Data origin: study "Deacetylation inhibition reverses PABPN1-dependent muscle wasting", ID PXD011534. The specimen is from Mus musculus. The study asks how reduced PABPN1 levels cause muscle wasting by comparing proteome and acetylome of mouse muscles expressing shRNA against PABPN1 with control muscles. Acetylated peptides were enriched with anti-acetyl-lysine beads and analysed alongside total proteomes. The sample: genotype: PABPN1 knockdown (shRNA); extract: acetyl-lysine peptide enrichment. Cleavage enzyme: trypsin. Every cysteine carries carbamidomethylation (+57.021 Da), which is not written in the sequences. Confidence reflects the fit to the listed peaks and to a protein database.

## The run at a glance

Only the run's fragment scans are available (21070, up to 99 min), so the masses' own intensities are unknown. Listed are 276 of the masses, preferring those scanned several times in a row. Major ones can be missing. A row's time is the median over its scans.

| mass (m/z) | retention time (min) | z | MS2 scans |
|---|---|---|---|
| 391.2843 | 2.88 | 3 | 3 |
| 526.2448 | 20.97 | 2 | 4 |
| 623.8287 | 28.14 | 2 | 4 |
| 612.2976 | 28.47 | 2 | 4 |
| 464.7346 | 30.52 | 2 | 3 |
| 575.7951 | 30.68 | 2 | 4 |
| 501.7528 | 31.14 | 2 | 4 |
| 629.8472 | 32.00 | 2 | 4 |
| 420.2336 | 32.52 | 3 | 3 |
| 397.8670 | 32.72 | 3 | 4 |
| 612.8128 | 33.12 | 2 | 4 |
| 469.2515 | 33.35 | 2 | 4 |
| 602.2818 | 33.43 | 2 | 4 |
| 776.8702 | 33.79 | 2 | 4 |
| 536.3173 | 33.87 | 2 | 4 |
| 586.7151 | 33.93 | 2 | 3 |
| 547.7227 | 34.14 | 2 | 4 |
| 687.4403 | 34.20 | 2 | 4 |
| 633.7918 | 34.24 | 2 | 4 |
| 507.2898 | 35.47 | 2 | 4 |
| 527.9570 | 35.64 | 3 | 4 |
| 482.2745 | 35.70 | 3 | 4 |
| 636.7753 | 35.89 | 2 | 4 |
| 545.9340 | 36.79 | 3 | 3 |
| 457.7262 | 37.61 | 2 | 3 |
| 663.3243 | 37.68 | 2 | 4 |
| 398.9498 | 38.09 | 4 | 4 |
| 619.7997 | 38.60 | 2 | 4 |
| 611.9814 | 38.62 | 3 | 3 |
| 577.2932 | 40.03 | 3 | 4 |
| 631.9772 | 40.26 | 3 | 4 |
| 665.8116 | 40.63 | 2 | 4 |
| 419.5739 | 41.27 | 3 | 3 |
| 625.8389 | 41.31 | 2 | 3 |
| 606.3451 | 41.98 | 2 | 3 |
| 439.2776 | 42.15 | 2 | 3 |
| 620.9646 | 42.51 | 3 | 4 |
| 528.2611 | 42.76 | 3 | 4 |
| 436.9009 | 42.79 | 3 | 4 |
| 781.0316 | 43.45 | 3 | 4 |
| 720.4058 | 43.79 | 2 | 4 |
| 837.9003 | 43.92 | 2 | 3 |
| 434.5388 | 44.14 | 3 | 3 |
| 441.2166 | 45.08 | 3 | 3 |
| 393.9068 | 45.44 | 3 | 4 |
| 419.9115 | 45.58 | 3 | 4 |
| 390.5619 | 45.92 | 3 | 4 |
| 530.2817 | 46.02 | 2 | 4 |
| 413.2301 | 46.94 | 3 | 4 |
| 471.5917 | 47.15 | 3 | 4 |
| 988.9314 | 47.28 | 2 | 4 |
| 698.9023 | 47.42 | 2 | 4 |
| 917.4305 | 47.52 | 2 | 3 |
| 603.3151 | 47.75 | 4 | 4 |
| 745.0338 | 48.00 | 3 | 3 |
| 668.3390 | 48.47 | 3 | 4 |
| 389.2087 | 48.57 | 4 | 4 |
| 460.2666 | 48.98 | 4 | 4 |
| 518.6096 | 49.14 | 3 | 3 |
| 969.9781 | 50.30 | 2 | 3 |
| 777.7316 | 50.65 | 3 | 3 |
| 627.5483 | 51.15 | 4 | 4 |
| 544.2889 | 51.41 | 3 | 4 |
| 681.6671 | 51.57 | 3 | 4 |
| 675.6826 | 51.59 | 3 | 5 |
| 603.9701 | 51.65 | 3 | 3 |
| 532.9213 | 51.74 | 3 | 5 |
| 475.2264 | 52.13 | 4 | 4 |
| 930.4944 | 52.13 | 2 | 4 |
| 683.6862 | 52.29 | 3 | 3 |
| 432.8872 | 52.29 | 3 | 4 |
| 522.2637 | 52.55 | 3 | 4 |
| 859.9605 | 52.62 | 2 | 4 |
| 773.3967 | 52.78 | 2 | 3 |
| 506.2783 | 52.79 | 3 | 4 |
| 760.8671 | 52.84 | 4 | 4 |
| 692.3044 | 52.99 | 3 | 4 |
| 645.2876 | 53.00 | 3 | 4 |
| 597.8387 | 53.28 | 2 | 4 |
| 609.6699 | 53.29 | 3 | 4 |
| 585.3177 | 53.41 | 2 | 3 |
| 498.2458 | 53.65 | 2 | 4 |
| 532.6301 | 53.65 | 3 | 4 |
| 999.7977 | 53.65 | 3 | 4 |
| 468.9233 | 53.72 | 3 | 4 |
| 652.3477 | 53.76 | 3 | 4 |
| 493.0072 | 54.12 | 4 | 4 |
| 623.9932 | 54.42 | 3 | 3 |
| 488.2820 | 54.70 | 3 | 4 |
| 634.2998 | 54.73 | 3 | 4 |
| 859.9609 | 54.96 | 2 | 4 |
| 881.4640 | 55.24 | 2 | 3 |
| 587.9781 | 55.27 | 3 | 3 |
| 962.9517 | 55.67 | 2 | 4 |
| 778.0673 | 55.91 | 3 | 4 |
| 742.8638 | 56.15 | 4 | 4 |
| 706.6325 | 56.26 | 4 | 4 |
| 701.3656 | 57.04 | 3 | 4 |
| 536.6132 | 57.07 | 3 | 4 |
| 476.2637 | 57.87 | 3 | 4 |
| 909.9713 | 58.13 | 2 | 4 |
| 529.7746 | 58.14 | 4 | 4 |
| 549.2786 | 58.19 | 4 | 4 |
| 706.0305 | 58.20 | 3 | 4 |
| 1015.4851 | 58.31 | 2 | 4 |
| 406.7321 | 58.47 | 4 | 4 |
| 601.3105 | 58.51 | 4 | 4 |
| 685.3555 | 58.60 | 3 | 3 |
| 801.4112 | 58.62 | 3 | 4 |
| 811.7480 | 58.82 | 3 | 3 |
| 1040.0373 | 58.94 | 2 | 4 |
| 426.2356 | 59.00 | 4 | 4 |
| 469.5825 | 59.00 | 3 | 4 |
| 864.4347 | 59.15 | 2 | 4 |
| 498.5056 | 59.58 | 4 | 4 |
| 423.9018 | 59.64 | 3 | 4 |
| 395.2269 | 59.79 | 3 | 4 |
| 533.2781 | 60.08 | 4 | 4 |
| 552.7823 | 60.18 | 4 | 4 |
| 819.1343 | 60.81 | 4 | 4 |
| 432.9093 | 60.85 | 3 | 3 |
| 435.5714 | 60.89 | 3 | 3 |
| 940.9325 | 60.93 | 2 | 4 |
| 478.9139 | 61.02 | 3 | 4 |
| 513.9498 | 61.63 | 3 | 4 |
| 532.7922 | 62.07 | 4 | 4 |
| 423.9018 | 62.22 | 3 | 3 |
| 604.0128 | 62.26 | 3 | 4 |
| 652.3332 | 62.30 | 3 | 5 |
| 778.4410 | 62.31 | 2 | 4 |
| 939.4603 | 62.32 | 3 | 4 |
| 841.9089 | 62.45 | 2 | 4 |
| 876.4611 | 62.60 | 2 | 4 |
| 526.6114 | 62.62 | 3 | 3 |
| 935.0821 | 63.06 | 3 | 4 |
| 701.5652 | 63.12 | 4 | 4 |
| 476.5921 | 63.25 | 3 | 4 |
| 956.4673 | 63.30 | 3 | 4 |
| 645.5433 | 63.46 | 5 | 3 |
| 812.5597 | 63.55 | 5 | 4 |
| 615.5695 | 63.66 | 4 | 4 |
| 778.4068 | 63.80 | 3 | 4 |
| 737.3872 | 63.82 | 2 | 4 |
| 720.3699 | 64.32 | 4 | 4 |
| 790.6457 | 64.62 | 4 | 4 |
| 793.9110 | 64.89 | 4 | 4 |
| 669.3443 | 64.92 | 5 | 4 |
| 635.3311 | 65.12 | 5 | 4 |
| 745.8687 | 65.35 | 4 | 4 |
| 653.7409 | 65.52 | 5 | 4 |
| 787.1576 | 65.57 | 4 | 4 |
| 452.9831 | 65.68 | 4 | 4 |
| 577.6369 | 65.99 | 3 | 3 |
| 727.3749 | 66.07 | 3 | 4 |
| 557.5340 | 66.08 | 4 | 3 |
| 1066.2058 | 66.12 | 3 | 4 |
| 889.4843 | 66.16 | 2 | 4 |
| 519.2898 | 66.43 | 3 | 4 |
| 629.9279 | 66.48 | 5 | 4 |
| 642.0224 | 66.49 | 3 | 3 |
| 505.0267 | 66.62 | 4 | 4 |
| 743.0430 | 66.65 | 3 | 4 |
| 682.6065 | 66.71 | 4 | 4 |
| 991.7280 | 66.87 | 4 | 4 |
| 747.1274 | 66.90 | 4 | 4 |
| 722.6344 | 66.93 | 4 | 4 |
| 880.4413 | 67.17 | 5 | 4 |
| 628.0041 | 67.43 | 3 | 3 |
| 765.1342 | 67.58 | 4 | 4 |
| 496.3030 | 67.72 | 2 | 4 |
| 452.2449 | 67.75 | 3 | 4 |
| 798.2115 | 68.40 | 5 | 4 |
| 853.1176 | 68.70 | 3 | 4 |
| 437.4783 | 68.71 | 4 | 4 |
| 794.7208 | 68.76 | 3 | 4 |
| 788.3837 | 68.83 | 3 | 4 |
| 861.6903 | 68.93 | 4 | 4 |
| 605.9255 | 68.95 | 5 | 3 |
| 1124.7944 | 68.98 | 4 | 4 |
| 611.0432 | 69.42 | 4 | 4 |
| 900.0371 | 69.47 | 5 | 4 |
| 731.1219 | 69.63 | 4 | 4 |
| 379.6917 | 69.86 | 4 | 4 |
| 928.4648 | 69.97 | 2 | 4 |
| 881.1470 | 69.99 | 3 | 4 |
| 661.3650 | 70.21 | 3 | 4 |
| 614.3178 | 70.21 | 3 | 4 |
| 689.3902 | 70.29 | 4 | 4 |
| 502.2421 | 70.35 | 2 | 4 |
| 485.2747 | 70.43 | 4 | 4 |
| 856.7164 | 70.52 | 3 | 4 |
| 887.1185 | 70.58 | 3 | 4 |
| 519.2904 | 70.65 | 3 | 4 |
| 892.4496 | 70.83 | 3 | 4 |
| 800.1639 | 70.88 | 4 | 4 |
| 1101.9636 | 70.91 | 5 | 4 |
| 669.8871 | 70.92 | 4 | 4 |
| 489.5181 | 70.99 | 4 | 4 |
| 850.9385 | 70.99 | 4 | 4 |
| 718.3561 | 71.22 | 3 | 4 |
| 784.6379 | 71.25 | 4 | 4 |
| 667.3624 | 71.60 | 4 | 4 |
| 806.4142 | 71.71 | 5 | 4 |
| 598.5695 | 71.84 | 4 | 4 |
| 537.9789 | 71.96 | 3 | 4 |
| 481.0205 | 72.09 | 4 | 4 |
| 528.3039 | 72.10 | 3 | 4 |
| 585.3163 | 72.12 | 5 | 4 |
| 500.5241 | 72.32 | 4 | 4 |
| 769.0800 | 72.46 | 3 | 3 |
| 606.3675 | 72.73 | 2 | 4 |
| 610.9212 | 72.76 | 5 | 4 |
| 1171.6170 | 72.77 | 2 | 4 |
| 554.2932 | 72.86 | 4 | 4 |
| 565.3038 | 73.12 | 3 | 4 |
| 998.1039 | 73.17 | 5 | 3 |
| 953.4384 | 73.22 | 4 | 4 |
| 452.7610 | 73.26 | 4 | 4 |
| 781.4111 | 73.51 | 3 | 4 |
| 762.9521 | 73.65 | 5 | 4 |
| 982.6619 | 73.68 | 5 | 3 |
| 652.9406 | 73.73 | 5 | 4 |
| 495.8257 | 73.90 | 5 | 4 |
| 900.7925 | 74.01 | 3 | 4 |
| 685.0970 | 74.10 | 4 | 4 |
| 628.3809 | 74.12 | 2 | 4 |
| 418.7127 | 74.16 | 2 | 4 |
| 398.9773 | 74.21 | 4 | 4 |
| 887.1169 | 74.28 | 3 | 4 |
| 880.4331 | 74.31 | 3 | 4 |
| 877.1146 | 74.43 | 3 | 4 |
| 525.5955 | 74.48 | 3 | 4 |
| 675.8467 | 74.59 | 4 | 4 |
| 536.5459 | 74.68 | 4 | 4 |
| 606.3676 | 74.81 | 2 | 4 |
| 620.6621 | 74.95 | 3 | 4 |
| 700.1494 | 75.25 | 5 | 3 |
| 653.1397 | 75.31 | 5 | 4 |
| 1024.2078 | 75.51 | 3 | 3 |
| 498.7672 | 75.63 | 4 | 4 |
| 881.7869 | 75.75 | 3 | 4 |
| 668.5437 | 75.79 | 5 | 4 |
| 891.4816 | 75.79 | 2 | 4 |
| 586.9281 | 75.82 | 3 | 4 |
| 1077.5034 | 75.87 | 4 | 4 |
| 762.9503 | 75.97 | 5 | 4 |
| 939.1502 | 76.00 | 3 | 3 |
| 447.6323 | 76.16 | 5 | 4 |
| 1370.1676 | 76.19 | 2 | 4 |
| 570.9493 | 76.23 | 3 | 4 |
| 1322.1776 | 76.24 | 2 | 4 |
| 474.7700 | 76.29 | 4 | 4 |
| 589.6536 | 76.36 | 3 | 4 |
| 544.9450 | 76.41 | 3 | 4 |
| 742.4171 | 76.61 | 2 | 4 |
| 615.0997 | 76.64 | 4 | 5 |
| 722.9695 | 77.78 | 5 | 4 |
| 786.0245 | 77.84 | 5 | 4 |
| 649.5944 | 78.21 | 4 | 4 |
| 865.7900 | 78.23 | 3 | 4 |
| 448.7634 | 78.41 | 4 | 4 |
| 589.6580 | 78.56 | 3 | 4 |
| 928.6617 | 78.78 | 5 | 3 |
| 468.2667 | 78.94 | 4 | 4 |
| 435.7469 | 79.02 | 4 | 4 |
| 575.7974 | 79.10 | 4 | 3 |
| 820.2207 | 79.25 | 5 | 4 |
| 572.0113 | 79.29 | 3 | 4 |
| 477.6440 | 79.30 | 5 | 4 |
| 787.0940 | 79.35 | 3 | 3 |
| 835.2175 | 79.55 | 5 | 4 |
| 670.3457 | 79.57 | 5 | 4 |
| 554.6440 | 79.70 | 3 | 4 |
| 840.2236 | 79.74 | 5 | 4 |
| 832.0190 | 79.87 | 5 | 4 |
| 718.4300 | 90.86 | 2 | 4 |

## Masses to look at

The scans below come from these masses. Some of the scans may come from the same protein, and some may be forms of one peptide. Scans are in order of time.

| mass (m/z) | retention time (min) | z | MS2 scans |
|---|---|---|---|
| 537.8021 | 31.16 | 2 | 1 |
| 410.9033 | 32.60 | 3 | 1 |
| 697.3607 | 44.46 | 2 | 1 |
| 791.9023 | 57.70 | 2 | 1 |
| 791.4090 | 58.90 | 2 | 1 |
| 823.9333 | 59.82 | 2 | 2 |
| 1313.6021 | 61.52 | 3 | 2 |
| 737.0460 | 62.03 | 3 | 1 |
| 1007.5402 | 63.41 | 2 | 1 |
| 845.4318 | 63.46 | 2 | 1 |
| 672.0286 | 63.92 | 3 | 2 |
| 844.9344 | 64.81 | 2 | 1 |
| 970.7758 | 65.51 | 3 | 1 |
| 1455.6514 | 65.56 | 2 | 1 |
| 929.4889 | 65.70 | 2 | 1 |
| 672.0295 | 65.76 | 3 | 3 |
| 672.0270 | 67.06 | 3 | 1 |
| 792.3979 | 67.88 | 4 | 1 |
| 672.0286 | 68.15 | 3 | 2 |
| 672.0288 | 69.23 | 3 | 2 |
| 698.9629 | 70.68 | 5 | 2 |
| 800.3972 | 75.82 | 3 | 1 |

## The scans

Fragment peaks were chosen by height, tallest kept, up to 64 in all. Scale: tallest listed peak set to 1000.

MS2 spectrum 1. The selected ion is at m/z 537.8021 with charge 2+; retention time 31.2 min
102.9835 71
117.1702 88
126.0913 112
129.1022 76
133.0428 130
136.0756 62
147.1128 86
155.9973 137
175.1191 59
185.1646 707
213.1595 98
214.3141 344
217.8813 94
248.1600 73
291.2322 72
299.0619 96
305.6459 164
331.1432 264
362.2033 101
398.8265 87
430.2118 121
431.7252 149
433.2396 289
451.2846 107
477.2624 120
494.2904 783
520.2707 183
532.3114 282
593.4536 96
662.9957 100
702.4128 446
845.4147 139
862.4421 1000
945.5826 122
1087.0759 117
Sequences that fit:
1. LVCK(ac)VANTK: 0.99
Source protein: Myomesin 2 (Myom2, Q14BI5)
Ions assigned: y1+ (147.1128) | y2+ (248.1600) | y3+ (362.2033) | y4+ (433.2396) | y5+ (532.3114) | y6+ (702.4128) | y7+ (862.4421) | y7++ (431.7252) | b2+ (213.1595) | y1-H2O+ (129.1022) | y7-NH3+ (845.4147) | a2+ (185.1646) | int. CK(ac) (331.1432) | int. VCK(ac) (430.2118) | immonium K(ac)-NH3 (126.0913) | immonium C(cam) (133.0428)

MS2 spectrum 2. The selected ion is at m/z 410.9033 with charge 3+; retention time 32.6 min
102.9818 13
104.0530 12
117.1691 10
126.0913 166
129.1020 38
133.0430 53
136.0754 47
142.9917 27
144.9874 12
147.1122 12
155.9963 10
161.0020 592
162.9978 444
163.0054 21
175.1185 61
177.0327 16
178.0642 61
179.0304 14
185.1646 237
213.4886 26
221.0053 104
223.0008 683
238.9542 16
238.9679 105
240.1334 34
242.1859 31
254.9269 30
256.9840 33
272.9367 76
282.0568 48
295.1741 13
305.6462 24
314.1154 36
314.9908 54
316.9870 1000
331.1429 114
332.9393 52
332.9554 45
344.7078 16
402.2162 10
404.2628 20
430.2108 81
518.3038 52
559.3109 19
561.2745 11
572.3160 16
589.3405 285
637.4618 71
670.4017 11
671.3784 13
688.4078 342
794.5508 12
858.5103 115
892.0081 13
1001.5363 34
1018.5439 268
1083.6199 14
Against scan 1, the neutral mass is about 156.10 Da heavier. Shifted by that mass: scan 1's y2+ to 404.2628 (y3+ here), y3+ to 518.3038 (y4+ here), y4+ to 589.3405 (y5+ here), y5+ to 688.4078 (y6+ here), y6+ to 858.5103 (y7+ here).
Sequences that fit:
1. LVCK(ac)VANTKR: 0.99
Source protein: Myomesin 2 (Myom2, Q14BI5)
Ions assigned: y1+ (175.1185) | y3+ (404.2628) | y4+ (518.3038) | y5+ (589.3405) | y5++ (295.1741) | y6+ (688.4078) | y6++ (344.7078) | y7+ (858.5103) | y8+ (1018.5439) | y9++ (559.3109) | y5-NH3+ (572.3160) | y6-H2O+ (670.4017) | y6-NH3+ (671.3784) | a2+ (185.1646) | int. VCK(ac) (430.2108) | immonium K(ac)-NH3 (126.0913) | immonium C(cam) (133.0430)

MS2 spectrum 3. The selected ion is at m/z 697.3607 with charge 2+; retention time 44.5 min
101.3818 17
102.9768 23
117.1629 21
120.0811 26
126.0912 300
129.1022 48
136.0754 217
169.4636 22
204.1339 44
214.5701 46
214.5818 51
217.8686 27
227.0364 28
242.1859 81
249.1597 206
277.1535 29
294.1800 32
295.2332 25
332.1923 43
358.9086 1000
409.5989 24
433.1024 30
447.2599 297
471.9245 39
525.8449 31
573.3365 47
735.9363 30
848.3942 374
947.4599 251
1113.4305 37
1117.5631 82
Sequences that fit:
1. YLK(ac)VCDLQQGK: 0.99
Source protein: Myomesin 2 (Myom2, Q14BI5)
Ions assigned: y2+ (204.1339) | y3+ (332.1923) | y5+ (573.3365) | y7+ (848.3942) | y8+ (947.4599) | y9+ (1117.5631) | b2+ (277.1535) | b3+ (447.2599) | y1-H2O+ (129.1022) | a2+ (249.1597) | immonium K(ac)-NH3 (126.0912) | immonium Y (136.0754)

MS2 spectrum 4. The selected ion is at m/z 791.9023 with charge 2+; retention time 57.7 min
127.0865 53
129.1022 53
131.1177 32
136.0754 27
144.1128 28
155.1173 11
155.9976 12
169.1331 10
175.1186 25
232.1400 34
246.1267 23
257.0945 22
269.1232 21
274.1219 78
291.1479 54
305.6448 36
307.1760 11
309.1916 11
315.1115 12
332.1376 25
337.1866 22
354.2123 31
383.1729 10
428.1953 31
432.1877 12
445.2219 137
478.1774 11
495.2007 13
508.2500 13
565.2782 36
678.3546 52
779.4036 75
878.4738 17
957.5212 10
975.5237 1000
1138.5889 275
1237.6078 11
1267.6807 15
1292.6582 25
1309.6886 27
Sequences that fit:
1. ICK(carb)YPVTGLFEGR: 0.90
Source protein: Myomesin 2 (Myom2, Q14BI5)
Ions assigned: y1+ (175.1186) | y2+ (232.1400) | y4+ (508.2500) | y6+ (678.3546) | y7+ (779.4036) | y8+ (878.4738) | y9+ (975.5237) | y10+ (1138.5889) | y11+ (1309.6886) | b2+ (274.1219) | b3+ (445.2219) | y9-H2O+ (957.5212) | y11-NH3+ (1292.6582) | b3-NH3+ (428.1953) | a2+ (246.1267) | int. CK(carb) (332.1376) | int. CK(carb)Y (495.2007) | immonium Y (136.0754)

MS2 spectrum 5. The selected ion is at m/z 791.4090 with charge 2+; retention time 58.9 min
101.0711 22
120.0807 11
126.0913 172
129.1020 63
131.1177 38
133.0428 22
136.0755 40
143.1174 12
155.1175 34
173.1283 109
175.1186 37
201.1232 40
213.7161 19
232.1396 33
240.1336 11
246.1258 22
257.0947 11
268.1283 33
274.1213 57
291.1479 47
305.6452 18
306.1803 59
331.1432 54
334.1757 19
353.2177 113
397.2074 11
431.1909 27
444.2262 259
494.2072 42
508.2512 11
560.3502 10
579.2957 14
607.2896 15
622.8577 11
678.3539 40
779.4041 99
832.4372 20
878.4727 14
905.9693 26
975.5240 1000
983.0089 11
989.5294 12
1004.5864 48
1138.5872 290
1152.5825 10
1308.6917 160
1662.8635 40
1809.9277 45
Against scan 4, this peptide measures about 0.99 Da lighter. The peaks in common include that scan's y1+, y2+, y4+, y6+, y7+, y8+, y9+ and y10+. Shifted by that mass: scan 4's b3+ to 444.2262, y11+ to 1308.6917.
Sequences that fit:
1. ICK(ac)YPVTGLFEGR: 0.99
Source protein: Myomesin 2 (Myom2, Q14BI5)
Ions assigned: y1+ (175.1186) | y2+ (232.1396) | y4+ (508.2512) | y6+ (678.3539) | y7+ (779.4041) | y8+ (878.4727) | y9+ (975.5240) | y10+ (1138.5872) | y11+ (1308.6917) | b2+ (274.1213) | b3+ (444.2262) | b4+ (607.2896) | a2+ (246.1258) | a4+ (579.2957) | int. VT-CO (173.1283) | int. VT (201.1232) | int. K(ac)Y-CO (306.1803) | int. CK(ac) (331.1432) | int. K(ac)Y (334.1757) | int. CK(ac)Y (494.2072) | immonium F (120.0807) | immonium K(ac)-NH3 (126.0913) | immonium C(cam) (133.0428) | immonium Y (136.0755) | immonium K(ac) (143.1174)

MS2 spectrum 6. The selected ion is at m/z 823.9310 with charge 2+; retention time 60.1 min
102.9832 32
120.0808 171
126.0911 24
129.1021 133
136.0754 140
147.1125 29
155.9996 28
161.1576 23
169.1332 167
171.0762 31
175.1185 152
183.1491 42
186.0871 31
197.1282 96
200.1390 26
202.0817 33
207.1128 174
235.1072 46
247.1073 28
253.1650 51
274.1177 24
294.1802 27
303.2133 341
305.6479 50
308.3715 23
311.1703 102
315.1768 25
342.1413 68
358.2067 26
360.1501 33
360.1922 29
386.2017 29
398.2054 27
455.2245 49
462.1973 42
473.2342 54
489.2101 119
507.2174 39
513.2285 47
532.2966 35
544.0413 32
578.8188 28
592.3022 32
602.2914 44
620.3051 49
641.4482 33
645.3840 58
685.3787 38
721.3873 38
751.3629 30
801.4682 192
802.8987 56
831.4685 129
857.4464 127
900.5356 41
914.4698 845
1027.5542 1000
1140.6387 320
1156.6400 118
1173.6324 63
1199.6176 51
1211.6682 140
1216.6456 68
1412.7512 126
Sequences that fit:
1. FSGGSAIIGYYLDKR: 0.99
Source protein: Myomesin 2 (Myom2, Q14BI5)
Ions assigned: y1+ (175.1185) | y2+ (303.2133) | y6+ (857.4464) | y7+ (914.4698) | y8+ (1027.5542) | y9+ (1140.6387) | y10+ (1211.6682) | y13+ (1412.7512) | b2+ (235.1072) | b6+ (507.2174) | b7+ (620.3051) | b3-H2O+ (274.1177) | b6-H2O+ (489.2101) | b7-H2O+ (602.2914) | a2+ (207.1128) | int. SGG (202.0817) | immonium F (120.0808) | immonium Y (136.0754)

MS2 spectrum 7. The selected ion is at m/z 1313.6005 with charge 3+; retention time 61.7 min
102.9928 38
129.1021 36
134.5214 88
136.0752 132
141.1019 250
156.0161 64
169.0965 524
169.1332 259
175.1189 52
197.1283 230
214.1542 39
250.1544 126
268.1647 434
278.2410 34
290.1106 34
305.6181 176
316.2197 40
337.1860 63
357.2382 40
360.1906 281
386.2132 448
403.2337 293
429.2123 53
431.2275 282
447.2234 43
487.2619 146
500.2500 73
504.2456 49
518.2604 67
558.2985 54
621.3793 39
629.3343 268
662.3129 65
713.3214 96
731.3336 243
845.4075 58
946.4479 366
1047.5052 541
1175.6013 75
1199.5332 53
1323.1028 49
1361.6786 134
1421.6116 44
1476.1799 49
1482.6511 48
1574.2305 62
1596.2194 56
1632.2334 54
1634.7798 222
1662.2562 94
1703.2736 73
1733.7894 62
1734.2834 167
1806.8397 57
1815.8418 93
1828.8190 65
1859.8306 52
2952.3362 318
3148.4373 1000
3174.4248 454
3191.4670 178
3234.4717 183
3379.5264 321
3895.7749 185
Sequences that fit:
1. APVYSGSSPVSGYFVDFK(ac)EEDSGEWKTTSEAATPNR with an M+1 precursor: 0.90
Source protein: Myomesin 2 (Myom2, Q14BI5)
Ions assigned: y1+ (175.1189) | y3+ (386.2132) | y4+ (487.2619) | y5+ (558.2985) | y6+ (629.3343) | y8+ (845.4075) | y9+ (946.4479) | y10+ (1047.5052) | y11+ (1175.6013) | y12+ (1361.6786) | y15+ (1634.7798) | b2+ (169.0965) | b3+ (268.1647) | b4+ (431.2275) | b5+ (518.2604) | b7+ (662.3129) | b3-H2O+ (250.1544) | b5-H2O+ (500.2500) | b8-H2O+ (731.3336) | a2+ (141.1019) | a4+ (403.2337) | int. PV-CO (169.1332) | int. PV (197.1283) | int. PVY (360.1906) | int. FK(ac)E-H2O (429.2123) | int. FK(ac)E (447.2234) | int. PVYSG (504.2456) | immonium Y (136.0752)

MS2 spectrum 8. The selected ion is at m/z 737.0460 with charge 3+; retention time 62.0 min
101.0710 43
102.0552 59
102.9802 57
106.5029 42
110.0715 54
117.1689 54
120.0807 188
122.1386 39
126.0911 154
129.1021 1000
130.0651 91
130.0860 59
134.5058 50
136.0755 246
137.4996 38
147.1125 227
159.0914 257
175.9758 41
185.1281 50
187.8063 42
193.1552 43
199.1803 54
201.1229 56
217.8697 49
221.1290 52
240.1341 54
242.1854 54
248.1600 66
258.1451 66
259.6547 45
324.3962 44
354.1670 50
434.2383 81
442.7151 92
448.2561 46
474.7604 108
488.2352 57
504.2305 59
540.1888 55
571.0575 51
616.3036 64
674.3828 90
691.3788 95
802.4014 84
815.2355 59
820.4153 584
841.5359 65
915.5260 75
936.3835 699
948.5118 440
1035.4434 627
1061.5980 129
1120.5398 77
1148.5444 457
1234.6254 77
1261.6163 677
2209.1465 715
Sequences that fit:
1. AEWYRDDVLLKESK(ac)WTK: 0.99
Source protein: Myomesin 2 (Myom2, Q14BI5)
Ions assigned: y1+ (147.1125) | y2+ (248.1600) | y3+ (434.2383) | y5+ (691.3788) | y6+ (820.4153) | y7+ (948.5118) | y7++ (474.7604) | y8+ (1061.5980) | b7+ (936.3835) | b8+ (1035.4434) | b9+ (1148.5444) | b10+ (1261.6163) | y1-H2O+ (129.1021) | y1-NH3+ (130.0860) | y6-H2O+ (802.4014) | a9+ (1120.5398) | int. KE-H2O (240.1341) | int. LK (242.1854) | int. KE (258.1451) | immonium E (102.0552) | immonium K(ac)-NH3 (126.0911) | immonium Y (136.0755) | immonium W (159.0914)

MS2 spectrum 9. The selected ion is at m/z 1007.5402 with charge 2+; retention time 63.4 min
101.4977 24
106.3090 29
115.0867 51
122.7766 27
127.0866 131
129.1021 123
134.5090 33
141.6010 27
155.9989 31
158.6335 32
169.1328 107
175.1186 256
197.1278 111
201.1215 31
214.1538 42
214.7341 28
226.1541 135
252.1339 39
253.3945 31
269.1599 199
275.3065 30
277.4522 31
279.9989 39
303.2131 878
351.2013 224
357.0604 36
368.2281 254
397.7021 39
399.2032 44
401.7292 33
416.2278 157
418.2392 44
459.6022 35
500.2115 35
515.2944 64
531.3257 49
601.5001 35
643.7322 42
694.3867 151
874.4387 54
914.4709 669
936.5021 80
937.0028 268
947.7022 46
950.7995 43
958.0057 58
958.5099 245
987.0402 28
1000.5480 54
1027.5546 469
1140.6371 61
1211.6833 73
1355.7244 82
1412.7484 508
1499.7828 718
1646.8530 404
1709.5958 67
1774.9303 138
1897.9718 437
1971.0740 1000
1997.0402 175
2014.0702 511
Compared with scan 6, the neutral mass is about 367.22 Da heavier. Recurring here: scan 6's y1+, y2+, y7+, y8+, y9+, y10+ and y13+. Shifted by that mass: scan 6's b6+ to 874.4387 (b9+ here).
Sequences that fit:
1. VPK(carb)FSGGSAIIGYYLDKR: 0.90
Source protein: Myomesin 2 (Myom2, Q14BI5)
Ions assigned: y1+ (175.1186) | y2+ (303.2131) | y3+ (418.2392) | y4+ (531.3257) | y5+ (694.3867) | y7+ (914.4709) | y8+ (1027.5546) | y9+ (1140.6371) | y10+ (1211.6833) | y12+ (1355.7244) | y13+ (1412.7484) | y14+ (1499.7828) | y15+ (1646.8530) | y17++ (958.0057) | b2+ (197.1278) | b3+ (368.2281) | b4+ (515.2944) | b9+ (874.4387) | y17-NH3+ (1897.9718) | b3-NH3+ (351.2013) | a2+ (169.1328) | precursor+ (2014.0702) | int. PK(carb) (269.1599) | int. PK(carb)F (416.2278)

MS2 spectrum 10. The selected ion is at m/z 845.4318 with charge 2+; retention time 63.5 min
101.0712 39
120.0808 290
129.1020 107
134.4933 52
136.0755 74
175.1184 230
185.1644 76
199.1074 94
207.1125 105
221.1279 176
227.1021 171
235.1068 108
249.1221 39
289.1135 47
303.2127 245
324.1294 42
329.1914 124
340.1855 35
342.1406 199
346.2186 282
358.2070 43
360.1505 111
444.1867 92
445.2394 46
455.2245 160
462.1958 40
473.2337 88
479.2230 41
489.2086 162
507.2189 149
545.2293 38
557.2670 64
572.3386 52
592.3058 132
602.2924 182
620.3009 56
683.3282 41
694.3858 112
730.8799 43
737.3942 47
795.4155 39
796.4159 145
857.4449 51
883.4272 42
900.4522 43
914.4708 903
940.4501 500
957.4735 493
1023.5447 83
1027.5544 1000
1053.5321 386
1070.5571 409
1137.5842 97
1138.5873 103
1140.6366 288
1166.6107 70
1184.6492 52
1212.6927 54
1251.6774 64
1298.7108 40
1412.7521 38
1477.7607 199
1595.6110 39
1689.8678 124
Against scan 6, this peptide measures about 43.00 Da heavier. Shared peaks include scan 6's b2+, b6+, b7+ and y1+. Moved by the same mass: scan 6's y2+ to 346.2186, y6+ to 900.4522, y7+ to 957.4735, y8+ to 1070.5571.
Sequences that fit:
1. FSGGSAIIGYYLDK(carb)R: 0.85
2. none of these: 0.15
Source protein: Myomesin 2 (Myom2, Q14BI5)
Ions assigned: y1+ (175.1184) | y2+ (346.2186) | y5+ (737.3942) | y6+ (900.4522) | y7+ (957.4735) | y8+ (1070.5571) | b2+ (235.1068) | b6+ (507.2189) | b7+ (620.3009) | y2-NH3+ (329.1914) | y6-NH3+ (883.4272) | y7-NH3+ (940.4501) | y8-NH3+ (1053.5321) | y9-NH3+ (1166.6107) | b6-H2O+ (489.2086) | b7-H2O+ (602.2924) | a2+ (207.1125) | a6+ (479.2230) | a7+ (592.3058) | int. SGGS (289.1135) | immonium F (120.0808) | immonium Y (136.0755)

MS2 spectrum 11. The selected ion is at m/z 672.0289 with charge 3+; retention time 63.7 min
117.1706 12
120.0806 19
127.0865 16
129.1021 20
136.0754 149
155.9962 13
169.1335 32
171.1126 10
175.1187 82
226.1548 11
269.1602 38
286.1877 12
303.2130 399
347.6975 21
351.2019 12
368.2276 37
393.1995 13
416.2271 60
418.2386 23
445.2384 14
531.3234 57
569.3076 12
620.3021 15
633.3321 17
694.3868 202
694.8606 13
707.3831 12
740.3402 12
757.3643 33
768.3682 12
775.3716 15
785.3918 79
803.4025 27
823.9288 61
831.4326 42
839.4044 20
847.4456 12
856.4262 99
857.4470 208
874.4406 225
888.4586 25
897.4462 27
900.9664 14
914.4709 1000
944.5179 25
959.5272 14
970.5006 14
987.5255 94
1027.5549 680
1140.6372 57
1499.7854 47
The same neutral mass as scan 9, at another charge and at about the same time. A modification may sit on another residue here, which would move the fragments between the two sites. The peaks in common include that scan's y2+, y3+, y4+, y5+, y7+, y8+, y9+ and y14+.
Sequences that fit:
1. (carb)-VPKFSGGSAIIGYYLDKR: 0.80
2. VPK(carb)FSGGSAIIGYYLDKR: 0.10
The fragments leave the site open.
Source protein: Myomesin 2 (Myom2, Q14BI5)
Ions assigned, taking the likeliest candidate: y1+ (175.1187) | y2+ (303.2130) | y3+ (418.2386) | y4+ (531.3234) | y5+ (694.3868) | y5++ (347.6975) | y6+ (857.4470) | y7+ (914.4709) | y8+ (1027.5549) | y9+ (1140.6372) | y14+ (1499.7854) | y15++ (823.9288) | b3+ (368.2276) | b8+ (803.4025) | b9+ (874.4406) | b10+ (987.5255) | y2-NH3+ (286.1877) | y7-NH3+ (897.4462) | b3-NH3+ (351.2019) | b8-H2O+ (785.3918) | b8-H2O++ (393.1995) | b10-NH3+ (970.5006) | a10+ (959.5272) | int. IG (171.1126) | int. PK (226.1548) | immonium F (120.0806) | immonium Y (136.0754)

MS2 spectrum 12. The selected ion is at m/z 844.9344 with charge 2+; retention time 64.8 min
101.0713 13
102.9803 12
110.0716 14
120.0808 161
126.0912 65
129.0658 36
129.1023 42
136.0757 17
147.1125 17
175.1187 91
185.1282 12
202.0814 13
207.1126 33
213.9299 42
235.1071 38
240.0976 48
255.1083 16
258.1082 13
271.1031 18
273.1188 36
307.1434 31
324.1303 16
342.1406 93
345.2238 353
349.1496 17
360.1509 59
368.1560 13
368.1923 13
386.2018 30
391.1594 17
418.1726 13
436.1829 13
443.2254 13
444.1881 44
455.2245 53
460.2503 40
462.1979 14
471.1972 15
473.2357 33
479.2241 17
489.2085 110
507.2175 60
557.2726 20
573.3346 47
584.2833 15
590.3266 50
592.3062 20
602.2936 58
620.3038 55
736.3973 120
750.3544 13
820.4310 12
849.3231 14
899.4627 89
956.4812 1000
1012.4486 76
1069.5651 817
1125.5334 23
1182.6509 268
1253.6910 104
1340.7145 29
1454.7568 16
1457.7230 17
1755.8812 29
Compared with scan 6, this peptide measures about 42.01 Da heavier. Recurring here: scan 6's b2+, b6+, b7+ and y1+. Moved by the same mass: that scan's y2+ to 345.2238, y6+ to 899.4627, y7+ to 956.4812, y8+ to 1069.5651, y9+ to 1182.6509.
Sequences that fit:
1. FSGGSAIIGYYLDK(ac)R: 0.99
Source protein: Myomesin 2 (Myom2, Q14BI5)
Ions assigned: y1+ (175.1187) | y2+ (345.2238) | y3+ (460.2503) | y4+ (573.3346) | y5+ (736.3973) | y6+ (899.4627) | y7+ (956.4812) | y8+ (1069.5651) | y9+ (1182.6509) | y10+ (1253.6910) | y11+ (1340.7145) | y13+ (1454.7568) | b2+ (235.1071) | b4+ (349.1496) | b5+ (436.1829) | b6+ (507.2175) | b7+ (620.3038) | y3-NH3+ (443.2254) | b5-H2O+ (418.1726) | b6-H2O+ (489.2085) | b7-H2O+ (602.2936) | a2+ (207.1126) | a6+ (479.2241) | a7+ (592.3062) | int. AI (185.1282) | int. SGG (202.0814) | int. GGSA (273.1188) | immonium F (120.0808) | immonium K(ac)-NH3 (126.0912) | immonium Y (136.0757)

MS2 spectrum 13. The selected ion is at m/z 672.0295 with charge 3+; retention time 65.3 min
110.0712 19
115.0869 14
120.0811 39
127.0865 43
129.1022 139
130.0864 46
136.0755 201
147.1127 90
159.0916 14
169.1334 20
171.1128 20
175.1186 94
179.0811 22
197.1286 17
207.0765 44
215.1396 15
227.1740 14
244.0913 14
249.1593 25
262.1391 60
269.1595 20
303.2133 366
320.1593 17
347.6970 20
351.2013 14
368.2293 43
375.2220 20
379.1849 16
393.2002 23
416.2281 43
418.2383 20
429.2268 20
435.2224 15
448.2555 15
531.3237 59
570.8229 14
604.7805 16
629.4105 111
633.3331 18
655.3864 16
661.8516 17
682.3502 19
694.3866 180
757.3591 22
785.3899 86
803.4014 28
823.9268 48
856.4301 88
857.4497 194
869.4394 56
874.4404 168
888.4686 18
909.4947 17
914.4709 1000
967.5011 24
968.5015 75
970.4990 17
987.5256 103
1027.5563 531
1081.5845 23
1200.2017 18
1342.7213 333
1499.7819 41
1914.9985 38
The same neutral mass as scan 9, in a different charge state, but 2 min later. Shared peaks include that scan's y1+, y2+, y3+, y4+, y5+, y7+, y8+ and y14+.
Sequences that fit:
1. VPK(carb)FSGGSAIIGYYLDKR: 0.80
2. (carb)-VPKFSGGSAIIGYYLDKR: 0.10
The fragments leave the site open.
Source protein: Myomesin 2 (Myom2, Q14BI5)
Ions assigned, taking the likeliest candidate: y1+ (175.1186) | y2+ (303.2133) | y3+ (418.2383) | y4+ (531.3237) | y5+ (694.3866) | y5++ (347.6970) | y6+ (857.4497) | y6++ (429.2268) | y7+ (914.4709) | y8+ (1027.5563) | y9++ (570.8229) | y14+ (1499.7819) | y15++ (823.9268) | y17+ (1914.9985) | b2+ (197.1286) | b3+ (368.2293) | b8+ (803.4014) | b9+ (874.4404) | b10+ (987.5256) | b16++ (856.4301) | b3-NH3+ (351.2013) | b8-H2O+ (785.3899) | b8-H2O++ (393.2002) | b10-NH3+ (970.4990) | a2+ (169.1334) | int. IG (171.1128) | int. II (227.1740) | int. PK(carb) (269.1595) | int. PK(carb)F (416.2281) | immonium F (120.0811) | immonium Y (136.0755)

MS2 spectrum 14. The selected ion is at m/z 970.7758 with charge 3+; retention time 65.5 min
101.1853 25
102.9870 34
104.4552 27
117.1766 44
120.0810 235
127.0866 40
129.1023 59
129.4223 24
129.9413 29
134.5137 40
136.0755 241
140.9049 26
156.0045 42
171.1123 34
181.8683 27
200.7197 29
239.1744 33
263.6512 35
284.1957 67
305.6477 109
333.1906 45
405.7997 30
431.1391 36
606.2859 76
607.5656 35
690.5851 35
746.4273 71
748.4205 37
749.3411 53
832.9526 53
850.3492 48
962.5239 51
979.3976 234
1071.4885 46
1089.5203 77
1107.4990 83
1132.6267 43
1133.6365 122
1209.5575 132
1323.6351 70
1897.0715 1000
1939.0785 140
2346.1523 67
Sequences that fit:
1. APVYSGSSPVSGYFVDFK(ac)EEDSGEWK with an M+1 precursor: 0.60
2. none of these: 0.40
Source protein: Myomesin 2 (Myom2, Q14BI5), if the peptide is right
Ions assigned: y2+ (333.1906) | y5+ (606.2859) | y7+ (850.3492) | y8+ (979.3976) | b8+ (749.3411) | b12+ (1089.5203) | y1-H2O+ (129.1023) | immonium F (120.0810) | immonium Y (136.0755)

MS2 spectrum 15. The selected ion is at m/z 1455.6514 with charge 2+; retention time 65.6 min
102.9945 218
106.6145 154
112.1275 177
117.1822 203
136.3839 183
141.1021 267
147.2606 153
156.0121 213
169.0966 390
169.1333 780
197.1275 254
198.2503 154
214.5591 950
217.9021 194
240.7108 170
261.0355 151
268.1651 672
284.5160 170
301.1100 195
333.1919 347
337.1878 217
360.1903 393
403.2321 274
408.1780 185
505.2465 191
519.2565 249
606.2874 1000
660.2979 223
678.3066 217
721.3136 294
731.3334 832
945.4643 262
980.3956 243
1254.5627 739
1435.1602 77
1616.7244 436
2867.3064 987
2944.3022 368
Sequences that fit:
1. APVYSGSSPVSGYFVDFK(ac)EEDSGEWK with an M+1 precursor: 0.90
Source protein: Myomesin 2 (Myom2, Q14BI5)
Ions assigned: y2+ (333.1919) | y4+ (519.2565) | y5+ (606.2874) | y6+ (721.3136) | b2+ (169.0966) | b3+ (268.1651) | b10+ (945.4643) | b8-H2O+ (731.3334) | a2+ (141.1021) | int. PVY (360.1903)

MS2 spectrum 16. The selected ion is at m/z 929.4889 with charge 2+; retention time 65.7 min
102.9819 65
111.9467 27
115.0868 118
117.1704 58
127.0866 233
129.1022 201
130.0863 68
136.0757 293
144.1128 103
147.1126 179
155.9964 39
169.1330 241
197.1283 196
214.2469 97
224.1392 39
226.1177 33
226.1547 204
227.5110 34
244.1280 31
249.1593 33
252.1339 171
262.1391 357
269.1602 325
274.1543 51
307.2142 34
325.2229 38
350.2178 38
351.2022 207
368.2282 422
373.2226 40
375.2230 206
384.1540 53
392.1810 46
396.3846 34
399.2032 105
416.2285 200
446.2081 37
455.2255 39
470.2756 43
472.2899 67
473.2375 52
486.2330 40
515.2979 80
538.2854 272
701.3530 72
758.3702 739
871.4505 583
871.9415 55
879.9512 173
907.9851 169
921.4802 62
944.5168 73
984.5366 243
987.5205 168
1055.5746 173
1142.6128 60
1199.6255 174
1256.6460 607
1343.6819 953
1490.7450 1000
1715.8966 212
Relative to scan 9, the neutral mass is about 156.10 Da lighter. Recurring here: that scan's b2+, b3+ and b4+. Shifted by that mass: scan 9's y2+ to 147.1126 (y1+ here), y3+ to 262.1391 (y2+ here), y4+ to 375.2230 (y3+ here), y5+ to 538.2854 (y4+ here), y7+ to 758.3702 (y6+ here).
Sequences that fit:
1. VPK(carb)FSGGSAIIGYYLDK: 0.90
Source protein: Myomesin 2 (Myom2, Q14BI5)
Ions assigned: y1+ (147.1126) | y2+ (262.1391) | y3+ (375.2230) | y4+ (538.2854) | y5+ (701.3530) | y6+ (758.3702) | y7+ (871.4505) | y8+ (984.5366) | y9+ (1055.5746) | y10+ (1142.6128) | y11+ (1199.6255) | y12+ (1256.6460) | y13+ (1343.6819) | y14+ (1490.7450) | y16++ (879.9512) | b2+ (197.1283) | b3+ (368.2282) | b4+ (515.2979) | b10+ (987.5205) | y1-H2O+ (129.1022) | y1-NH3+ (130.0863) | y2-H2O+ (244.1280) | b3-H2O+ (350.2178) | b3-NH3+ (351.2022) | a2+ (169.1330) | int. PK(carb) (269.1602) | int. GYY (384.1540) | int. YLD (392.1810) | int. PK(carb)F (416.2285) | immonium Y (136.0757)

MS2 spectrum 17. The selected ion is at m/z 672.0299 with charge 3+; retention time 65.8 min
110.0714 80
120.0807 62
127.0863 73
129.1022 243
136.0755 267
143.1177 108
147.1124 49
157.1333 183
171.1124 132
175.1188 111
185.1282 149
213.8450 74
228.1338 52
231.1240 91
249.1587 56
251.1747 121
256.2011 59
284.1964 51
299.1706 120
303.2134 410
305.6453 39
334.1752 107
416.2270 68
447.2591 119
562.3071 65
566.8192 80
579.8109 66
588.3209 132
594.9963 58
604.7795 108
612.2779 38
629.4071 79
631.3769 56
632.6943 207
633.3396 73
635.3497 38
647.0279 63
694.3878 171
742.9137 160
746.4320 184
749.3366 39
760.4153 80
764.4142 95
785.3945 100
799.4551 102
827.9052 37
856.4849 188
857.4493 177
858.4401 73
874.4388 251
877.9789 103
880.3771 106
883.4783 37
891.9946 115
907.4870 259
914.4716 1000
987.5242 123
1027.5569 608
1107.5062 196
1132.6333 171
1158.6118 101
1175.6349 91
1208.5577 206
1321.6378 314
Sequences that fit: no reliable match

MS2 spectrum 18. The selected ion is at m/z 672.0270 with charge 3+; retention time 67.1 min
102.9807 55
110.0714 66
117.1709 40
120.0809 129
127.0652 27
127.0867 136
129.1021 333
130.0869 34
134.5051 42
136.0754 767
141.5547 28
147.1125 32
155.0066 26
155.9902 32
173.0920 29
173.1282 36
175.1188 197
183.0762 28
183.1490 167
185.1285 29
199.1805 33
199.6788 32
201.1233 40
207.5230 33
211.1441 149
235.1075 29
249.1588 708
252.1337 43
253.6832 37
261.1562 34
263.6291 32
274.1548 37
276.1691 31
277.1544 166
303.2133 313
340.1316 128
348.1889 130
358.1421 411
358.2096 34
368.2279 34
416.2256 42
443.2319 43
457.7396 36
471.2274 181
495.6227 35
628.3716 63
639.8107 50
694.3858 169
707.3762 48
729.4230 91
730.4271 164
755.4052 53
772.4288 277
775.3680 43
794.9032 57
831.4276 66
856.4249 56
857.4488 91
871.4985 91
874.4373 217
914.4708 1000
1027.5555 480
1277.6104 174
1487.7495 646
Sequences that fit:
1. VPK(carb)FSGGSAIIGYYLDKR: 0.20
2. (carb)-VPKFSGGSAIIGYYLDKR: 0.20
3. none of these: 0.60
The fragments leave the site open.
Source protein: Myomesin 2 (Myom2, Q14BI5), if the peptide is right
Ions assigned, taking the likeliest candidate: y1+ (175.1188) | y2+ (303.2133) | y5+ (694.3858) | y6+ (857.4488) | y7+ (914.4708) | y7++ (457.7396) | y8+ (1027.5555) | b3+ (368.2279) | b9+ (874.4373) | int. PK(carb)F (416.2256) | immonium F (120.0809) | immonium Y (136.0754)

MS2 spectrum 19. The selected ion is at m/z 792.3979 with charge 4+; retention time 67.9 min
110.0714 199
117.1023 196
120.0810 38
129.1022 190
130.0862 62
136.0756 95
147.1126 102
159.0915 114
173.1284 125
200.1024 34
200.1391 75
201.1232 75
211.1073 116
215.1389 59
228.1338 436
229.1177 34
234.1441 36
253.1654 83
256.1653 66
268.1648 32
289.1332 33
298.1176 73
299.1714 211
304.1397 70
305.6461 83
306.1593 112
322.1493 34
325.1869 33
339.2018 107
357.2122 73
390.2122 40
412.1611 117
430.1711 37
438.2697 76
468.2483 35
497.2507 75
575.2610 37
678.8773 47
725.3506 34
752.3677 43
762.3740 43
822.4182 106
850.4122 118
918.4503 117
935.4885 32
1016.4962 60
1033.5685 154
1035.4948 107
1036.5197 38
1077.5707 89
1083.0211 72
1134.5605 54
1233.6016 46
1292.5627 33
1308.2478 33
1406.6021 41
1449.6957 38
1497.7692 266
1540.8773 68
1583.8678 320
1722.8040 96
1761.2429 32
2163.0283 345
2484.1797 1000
Sequences that fit:
1. VQAALTVPSHPYGITLLNCDGHSMTLGWK: 0.90
Source protein: Myomesin 2 (Myom2, Q14BI5)
Ions assigned: y1+ (147.1126) | y3+ (390.2122) | y7+ (822.4182) | y9+ (1016.4962) | y19+ (2163.0283) | y22+ (2484.1797) | b2+ (228.1338) | b3+ (299.1714) | y1-H2O+ (129.1022) | y1-NH3+ (130.0862) | b2-NH3+ (211.1073) | a2+ (200.1391) | int. TV-CO (173.1284) | int. QA (200.1024) | int. TV (201.1232) | int. LT (215.1389) | int. AAL (256.1653) | int. PSH-H2O (304.1397) | int. PSH (322.1493) | int. AALT (357.2122) | immonium H (110.0714) | immonium Y (136.0756) | immonium W (159.0915)

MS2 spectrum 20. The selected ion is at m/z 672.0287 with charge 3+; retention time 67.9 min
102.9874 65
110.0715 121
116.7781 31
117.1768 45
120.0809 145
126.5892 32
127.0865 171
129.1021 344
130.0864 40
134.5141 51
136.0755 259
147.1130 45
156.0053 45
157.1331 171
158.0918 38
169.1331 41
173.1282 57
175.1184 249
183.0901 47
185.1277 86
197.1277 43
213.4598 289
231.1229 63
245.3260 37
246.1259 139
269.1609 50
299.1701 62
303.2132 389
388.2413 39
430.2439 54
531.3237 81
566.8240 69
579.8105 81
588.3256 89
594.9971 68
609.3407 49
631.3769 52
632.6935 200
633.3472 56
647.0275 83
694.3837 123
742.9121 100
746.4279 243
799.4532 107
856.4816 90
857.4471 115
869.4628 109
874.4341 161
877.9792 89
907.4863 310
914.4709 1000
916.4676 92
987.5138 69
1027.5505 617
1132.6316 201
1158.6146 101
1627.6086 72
Sequences that fit:
1. VPK(ac)FSGGSAIIGYYLDKR with an M+1 precursor: 0.90
Source protein: Myomesin 2 (Myom2, Q14BI5)
Ions assigned: y1+ (175.1184) | y2+ (303.2132) | y4+ (531.3237) | y5+ (694.3837) | y6+ (857.4471) | y7+ (914.4709) | y8+ (1027.5505) | b2+ (197.1277) | y1-NH3+ (158.0918) | a2+ (169.1331) | int. AI-CO (157.1331) | int. AI (185.1277) | immonium F (120.0809) | immonium Y (136.0755)

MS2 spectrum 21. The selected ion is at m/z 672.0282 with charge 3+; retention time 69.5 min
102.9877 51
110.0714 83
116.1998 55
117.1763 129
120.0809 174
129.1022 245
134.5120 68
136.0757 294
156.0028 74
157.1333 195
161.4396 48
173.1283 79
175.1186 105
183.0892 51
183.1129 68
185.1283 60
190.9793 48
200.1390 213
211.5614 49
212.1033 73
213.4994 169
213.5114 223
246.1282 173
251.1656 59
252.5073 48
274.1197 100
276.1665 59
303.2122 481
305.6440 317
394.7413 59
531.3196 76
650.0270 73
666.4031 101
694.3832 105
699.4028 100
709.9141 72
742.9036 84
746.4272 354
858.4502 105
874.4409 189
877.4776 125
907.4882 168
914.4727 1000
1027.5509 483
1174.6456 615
Sequences that fit:
1. VPK(ac)FSGGSAIIGYYLDKR with an M+1 precursor: 0.90
Source protein: Myomesin 2 (Myom2, Q14BI5)
Ions assigned: y1+ (175.1186) | y2+ (303.2122) | y4+ (531.3196) | y5+ (694.3832) | y7+ (914.4727) | y8+ (1027.5509) | immonium F (120.0809) | immonium Y (136.0757)

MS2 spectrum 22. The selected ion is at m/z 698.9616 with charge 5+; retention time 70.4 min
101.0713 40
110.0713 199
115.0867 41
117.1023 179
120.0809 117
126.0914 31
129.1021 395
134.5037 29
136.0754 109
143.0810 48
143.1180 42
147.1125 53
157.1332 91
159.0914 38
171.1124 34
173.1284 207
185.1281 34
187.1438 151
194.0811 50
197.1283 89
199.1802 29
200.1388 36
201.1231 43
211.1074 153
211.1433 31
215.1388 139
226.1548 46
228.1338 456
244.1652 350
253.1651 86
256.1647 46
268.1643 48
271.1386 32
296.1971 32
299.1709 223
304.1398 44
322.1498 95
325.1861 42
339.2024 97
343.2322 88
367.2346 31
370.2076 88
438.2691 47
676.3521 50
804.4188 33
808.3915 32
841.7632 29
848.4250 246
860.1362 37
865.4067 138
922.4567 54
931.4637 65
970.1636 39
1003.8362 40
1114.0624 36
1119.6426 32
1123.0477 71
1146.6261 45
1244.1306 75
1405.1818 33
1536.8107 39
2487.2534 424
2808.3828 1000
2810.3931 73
Compared with scan 19, the neutral mass is about 324.21 Da heavier. Recurring here: that scan's b2+, b3+ and y1+. Shifted by that mass: that scan's y7+ to 1146.6261 (y10+ here), y19+ to 2487.2534 (y22+ here), y22+ to 2808.3828 (y25+ here).
Sequences that fit:
1. VQAALTVPSHPYGITLLNCDGHSMTLGWKVPK: 0.90
Source protein: Myomesin 2 (Myom2, Q14BI5)
Ions assigned: y1+ (147.1125) | y2+ (244.1652) | y3+ (343.2322) | y10+ (1146.6261) | y14++ (808.3915) | y15++ (865.4067) | y20++ (1114.0624) | y22+ (2487.2534) | y22++ (1244.1306) | y25+ (2808.3828) | b2+ (228.1338) | b3+ (299.1709) | b4+ (370.2076) | y1-H2O+ (129.1021) | y2-H2O+ (226.1548) | b2-NH3+ (211.1074) | a2+ (200.1388) | int. AA-CO (115.0867) | int. AA (143.0810) | int. GI-CO (143.1180) | int. AL-CO (157.1332) | int. GI (171.1124) | int. TV-CO (173.1284) | int. AL (185.1281) | int. LT-CO (187.1438) | int. VP (197.1283) | int. TV (201.1231) | int. LT (215.1388) | int. AAL (256.1647) | int. QAA (271.1386) | int. PSH-H2O (304.1398) | int. PSH (322.1498) | immonium Q (101.0713) | immonium H (110.0713) | immonium Y (136.0754) | immonium W (159.0914)

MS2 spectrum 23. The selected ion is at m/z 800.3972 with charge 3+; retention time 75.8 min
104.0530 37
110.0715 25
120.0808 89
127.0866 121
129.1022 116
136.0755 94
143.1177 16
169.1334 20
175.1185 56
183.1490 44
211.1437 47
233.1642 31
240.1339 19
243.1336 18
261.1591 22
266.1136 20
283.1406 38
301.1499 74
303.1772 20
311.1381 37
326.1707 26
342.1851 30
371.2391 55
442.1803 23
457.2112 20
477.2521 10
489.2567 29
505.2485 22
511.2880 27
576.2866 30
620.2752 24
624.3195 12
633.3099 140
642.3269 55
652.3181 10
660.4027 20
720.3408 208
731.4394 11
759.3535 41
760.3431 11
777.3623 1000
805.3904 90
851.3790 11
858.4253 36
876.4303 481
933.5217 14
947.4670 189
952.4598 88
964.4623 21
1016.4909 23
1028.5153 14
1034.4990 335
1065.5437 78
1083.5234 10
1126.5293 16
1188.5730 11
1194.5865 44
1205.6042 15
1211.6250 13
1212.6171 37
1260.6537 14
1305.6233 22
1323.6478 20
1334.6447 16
Sequences that fit:
1. GKDPLMYFIEK(ac)SAVGSGSWQR with an M+1 precursor: 0.99
Source protein: Myomesin 2 (Myom2, Q14BI5)
Ions assigned: y1+ (175.1185) | y2+ (303.1772) | y3+ (489.2567) | y4+ (576.2866) | y5+ (633.3099) | y6+ (720.3408) | y7+ (777.3623) | y8+ (876.4303) | y9+ (947.4670) | y10+ (1034.4990) | b3+ (301.1499) | b5+ (511.2880) | b6+ (642.3269) | b7+ (805.3904) | b8+ (952.4598) | b9+ (1065.5437) | b10+ (1194.5865) | y7-H2O+ (759.3535) | y7-NH3+ (760.3431) | y8-H2O+ (858.4253) | y10-H2O+ (1016.4909) | b3-H2O+ (283.1406) | b6-H2O+ (624.3195) | int. PL-CO (183.1490) | int. PL (211.1437) | int. FI-CO (233.1642) | int. IE (243.1336) | int. FI (261.1591) | int. YF (311.1381) | int. DPL (326.1707) | int. PLM (342.1851) | int. MYF (442.1803) | int. DPLM (457.2112) | int. PLMY (505.2485) | int. PLMYF (652.3181) | immonium M (104.0530) | immonium F (120.0808) | immonium Y (136.0755) | immonium K(ac) (143.1177)

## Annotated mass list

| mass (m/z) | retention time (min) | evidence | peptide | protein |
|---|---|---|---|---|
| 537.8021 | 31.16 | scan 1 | LVCK(ac)VANTK | Myom2 |
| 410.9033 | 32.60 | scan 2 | LVCK(ac)VANTKR | Myom2 |
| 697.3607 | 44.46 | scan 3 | YLK(ac)VCDLQQGK | Myom2 |
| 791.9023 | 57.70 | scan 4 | ICK(carb)YPVTGLFEGR | Myom2 |
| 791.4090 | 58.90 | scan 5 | ICK(ac)YPVTGLFEGR | Myom2 |
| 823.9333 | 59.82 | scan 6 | FSGGSAIIGYYLDKR | Myom2 |
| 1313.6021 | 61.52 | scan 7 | APVYSGSSPVSGYFVDFK(ac)EEDSGEWKTTSEAATPNR with an M+1 precursor | Myom2 |
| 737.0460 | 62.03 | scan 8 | AEWYRDDVLLKESK(ac)WTK | Myom2 |
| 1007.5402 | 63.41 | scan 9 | VPK(carb)FSGGSAIIGYYLDKR | Myom2 |
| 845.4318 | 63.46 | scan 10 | FSGGSAIIGYYLDK(carb)R | Myom2 |
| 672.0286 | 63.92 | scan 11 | (carb)-VPKFSGGSAIIGYYLDKR (site uncertain) | Myom2 |
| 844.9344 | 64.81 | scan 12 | FSGGSAIIGYYLDK(ac)R | Myom2 |
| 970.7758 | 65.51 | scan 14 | APVYSGSSPVSGYFVDFK(ac)EEDSGEWK with an M+1 precursor (uncertain) | Myom2, if the peptide is right |
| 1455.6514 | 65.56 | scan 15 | APVYSGSSPVSGYFVDFK(ac)EEDSGEWK with an M+1 precursor | Myom2 |
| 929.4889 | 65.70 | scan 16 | VPK(carb)FSGGSAIIGYYLDK | Myom2 |
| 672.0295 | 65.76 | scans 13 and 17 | VPK(carb)FSGGSAIIGYYLDKR (site uncertain) | Myom2 |
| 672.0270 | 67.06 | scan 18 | VPK(carb)FSGGSAIIGYYLDKR (only a guess) | Myom2, if the peptide is right |
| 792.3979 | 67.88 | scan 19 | VQAALTVPSHPYGITLLNCDGHSMTLGWK | Myom2 |
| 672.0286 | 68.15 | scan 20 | VPK(ac)FSGGSAIIGYYLDKR with an M+1 precursor | Myom2 |
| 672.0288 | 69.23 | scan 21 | VPK(ac)FSGGSAIIGYYLDKR with an M+1 precursor | Myom2 |
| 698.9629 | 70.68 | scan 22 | VQAALTVPSHPYGITLLNCDGHSMTLGWKVPK | Myom2 |
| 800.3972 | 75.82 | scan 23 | GKDPLMYFIEK(ac)SAVGSGSWQR with an M+1 precursor | Myom2 |

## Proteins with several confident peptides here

- Scans 1, 2, 3, 4, 5, 6, 7, 8, 9, 10, 11, 12, 13, 15, 16, 19, 20, 21, 22 and 23: 13 peptides of Myomesin 2 (Myom2, Q14BI5). These scans cover residues 314-330, 439-451, 538-558, 704-750, 835-881 and 1148-1157 of its 1463 residues. Scans 14 and 18 may belong here too.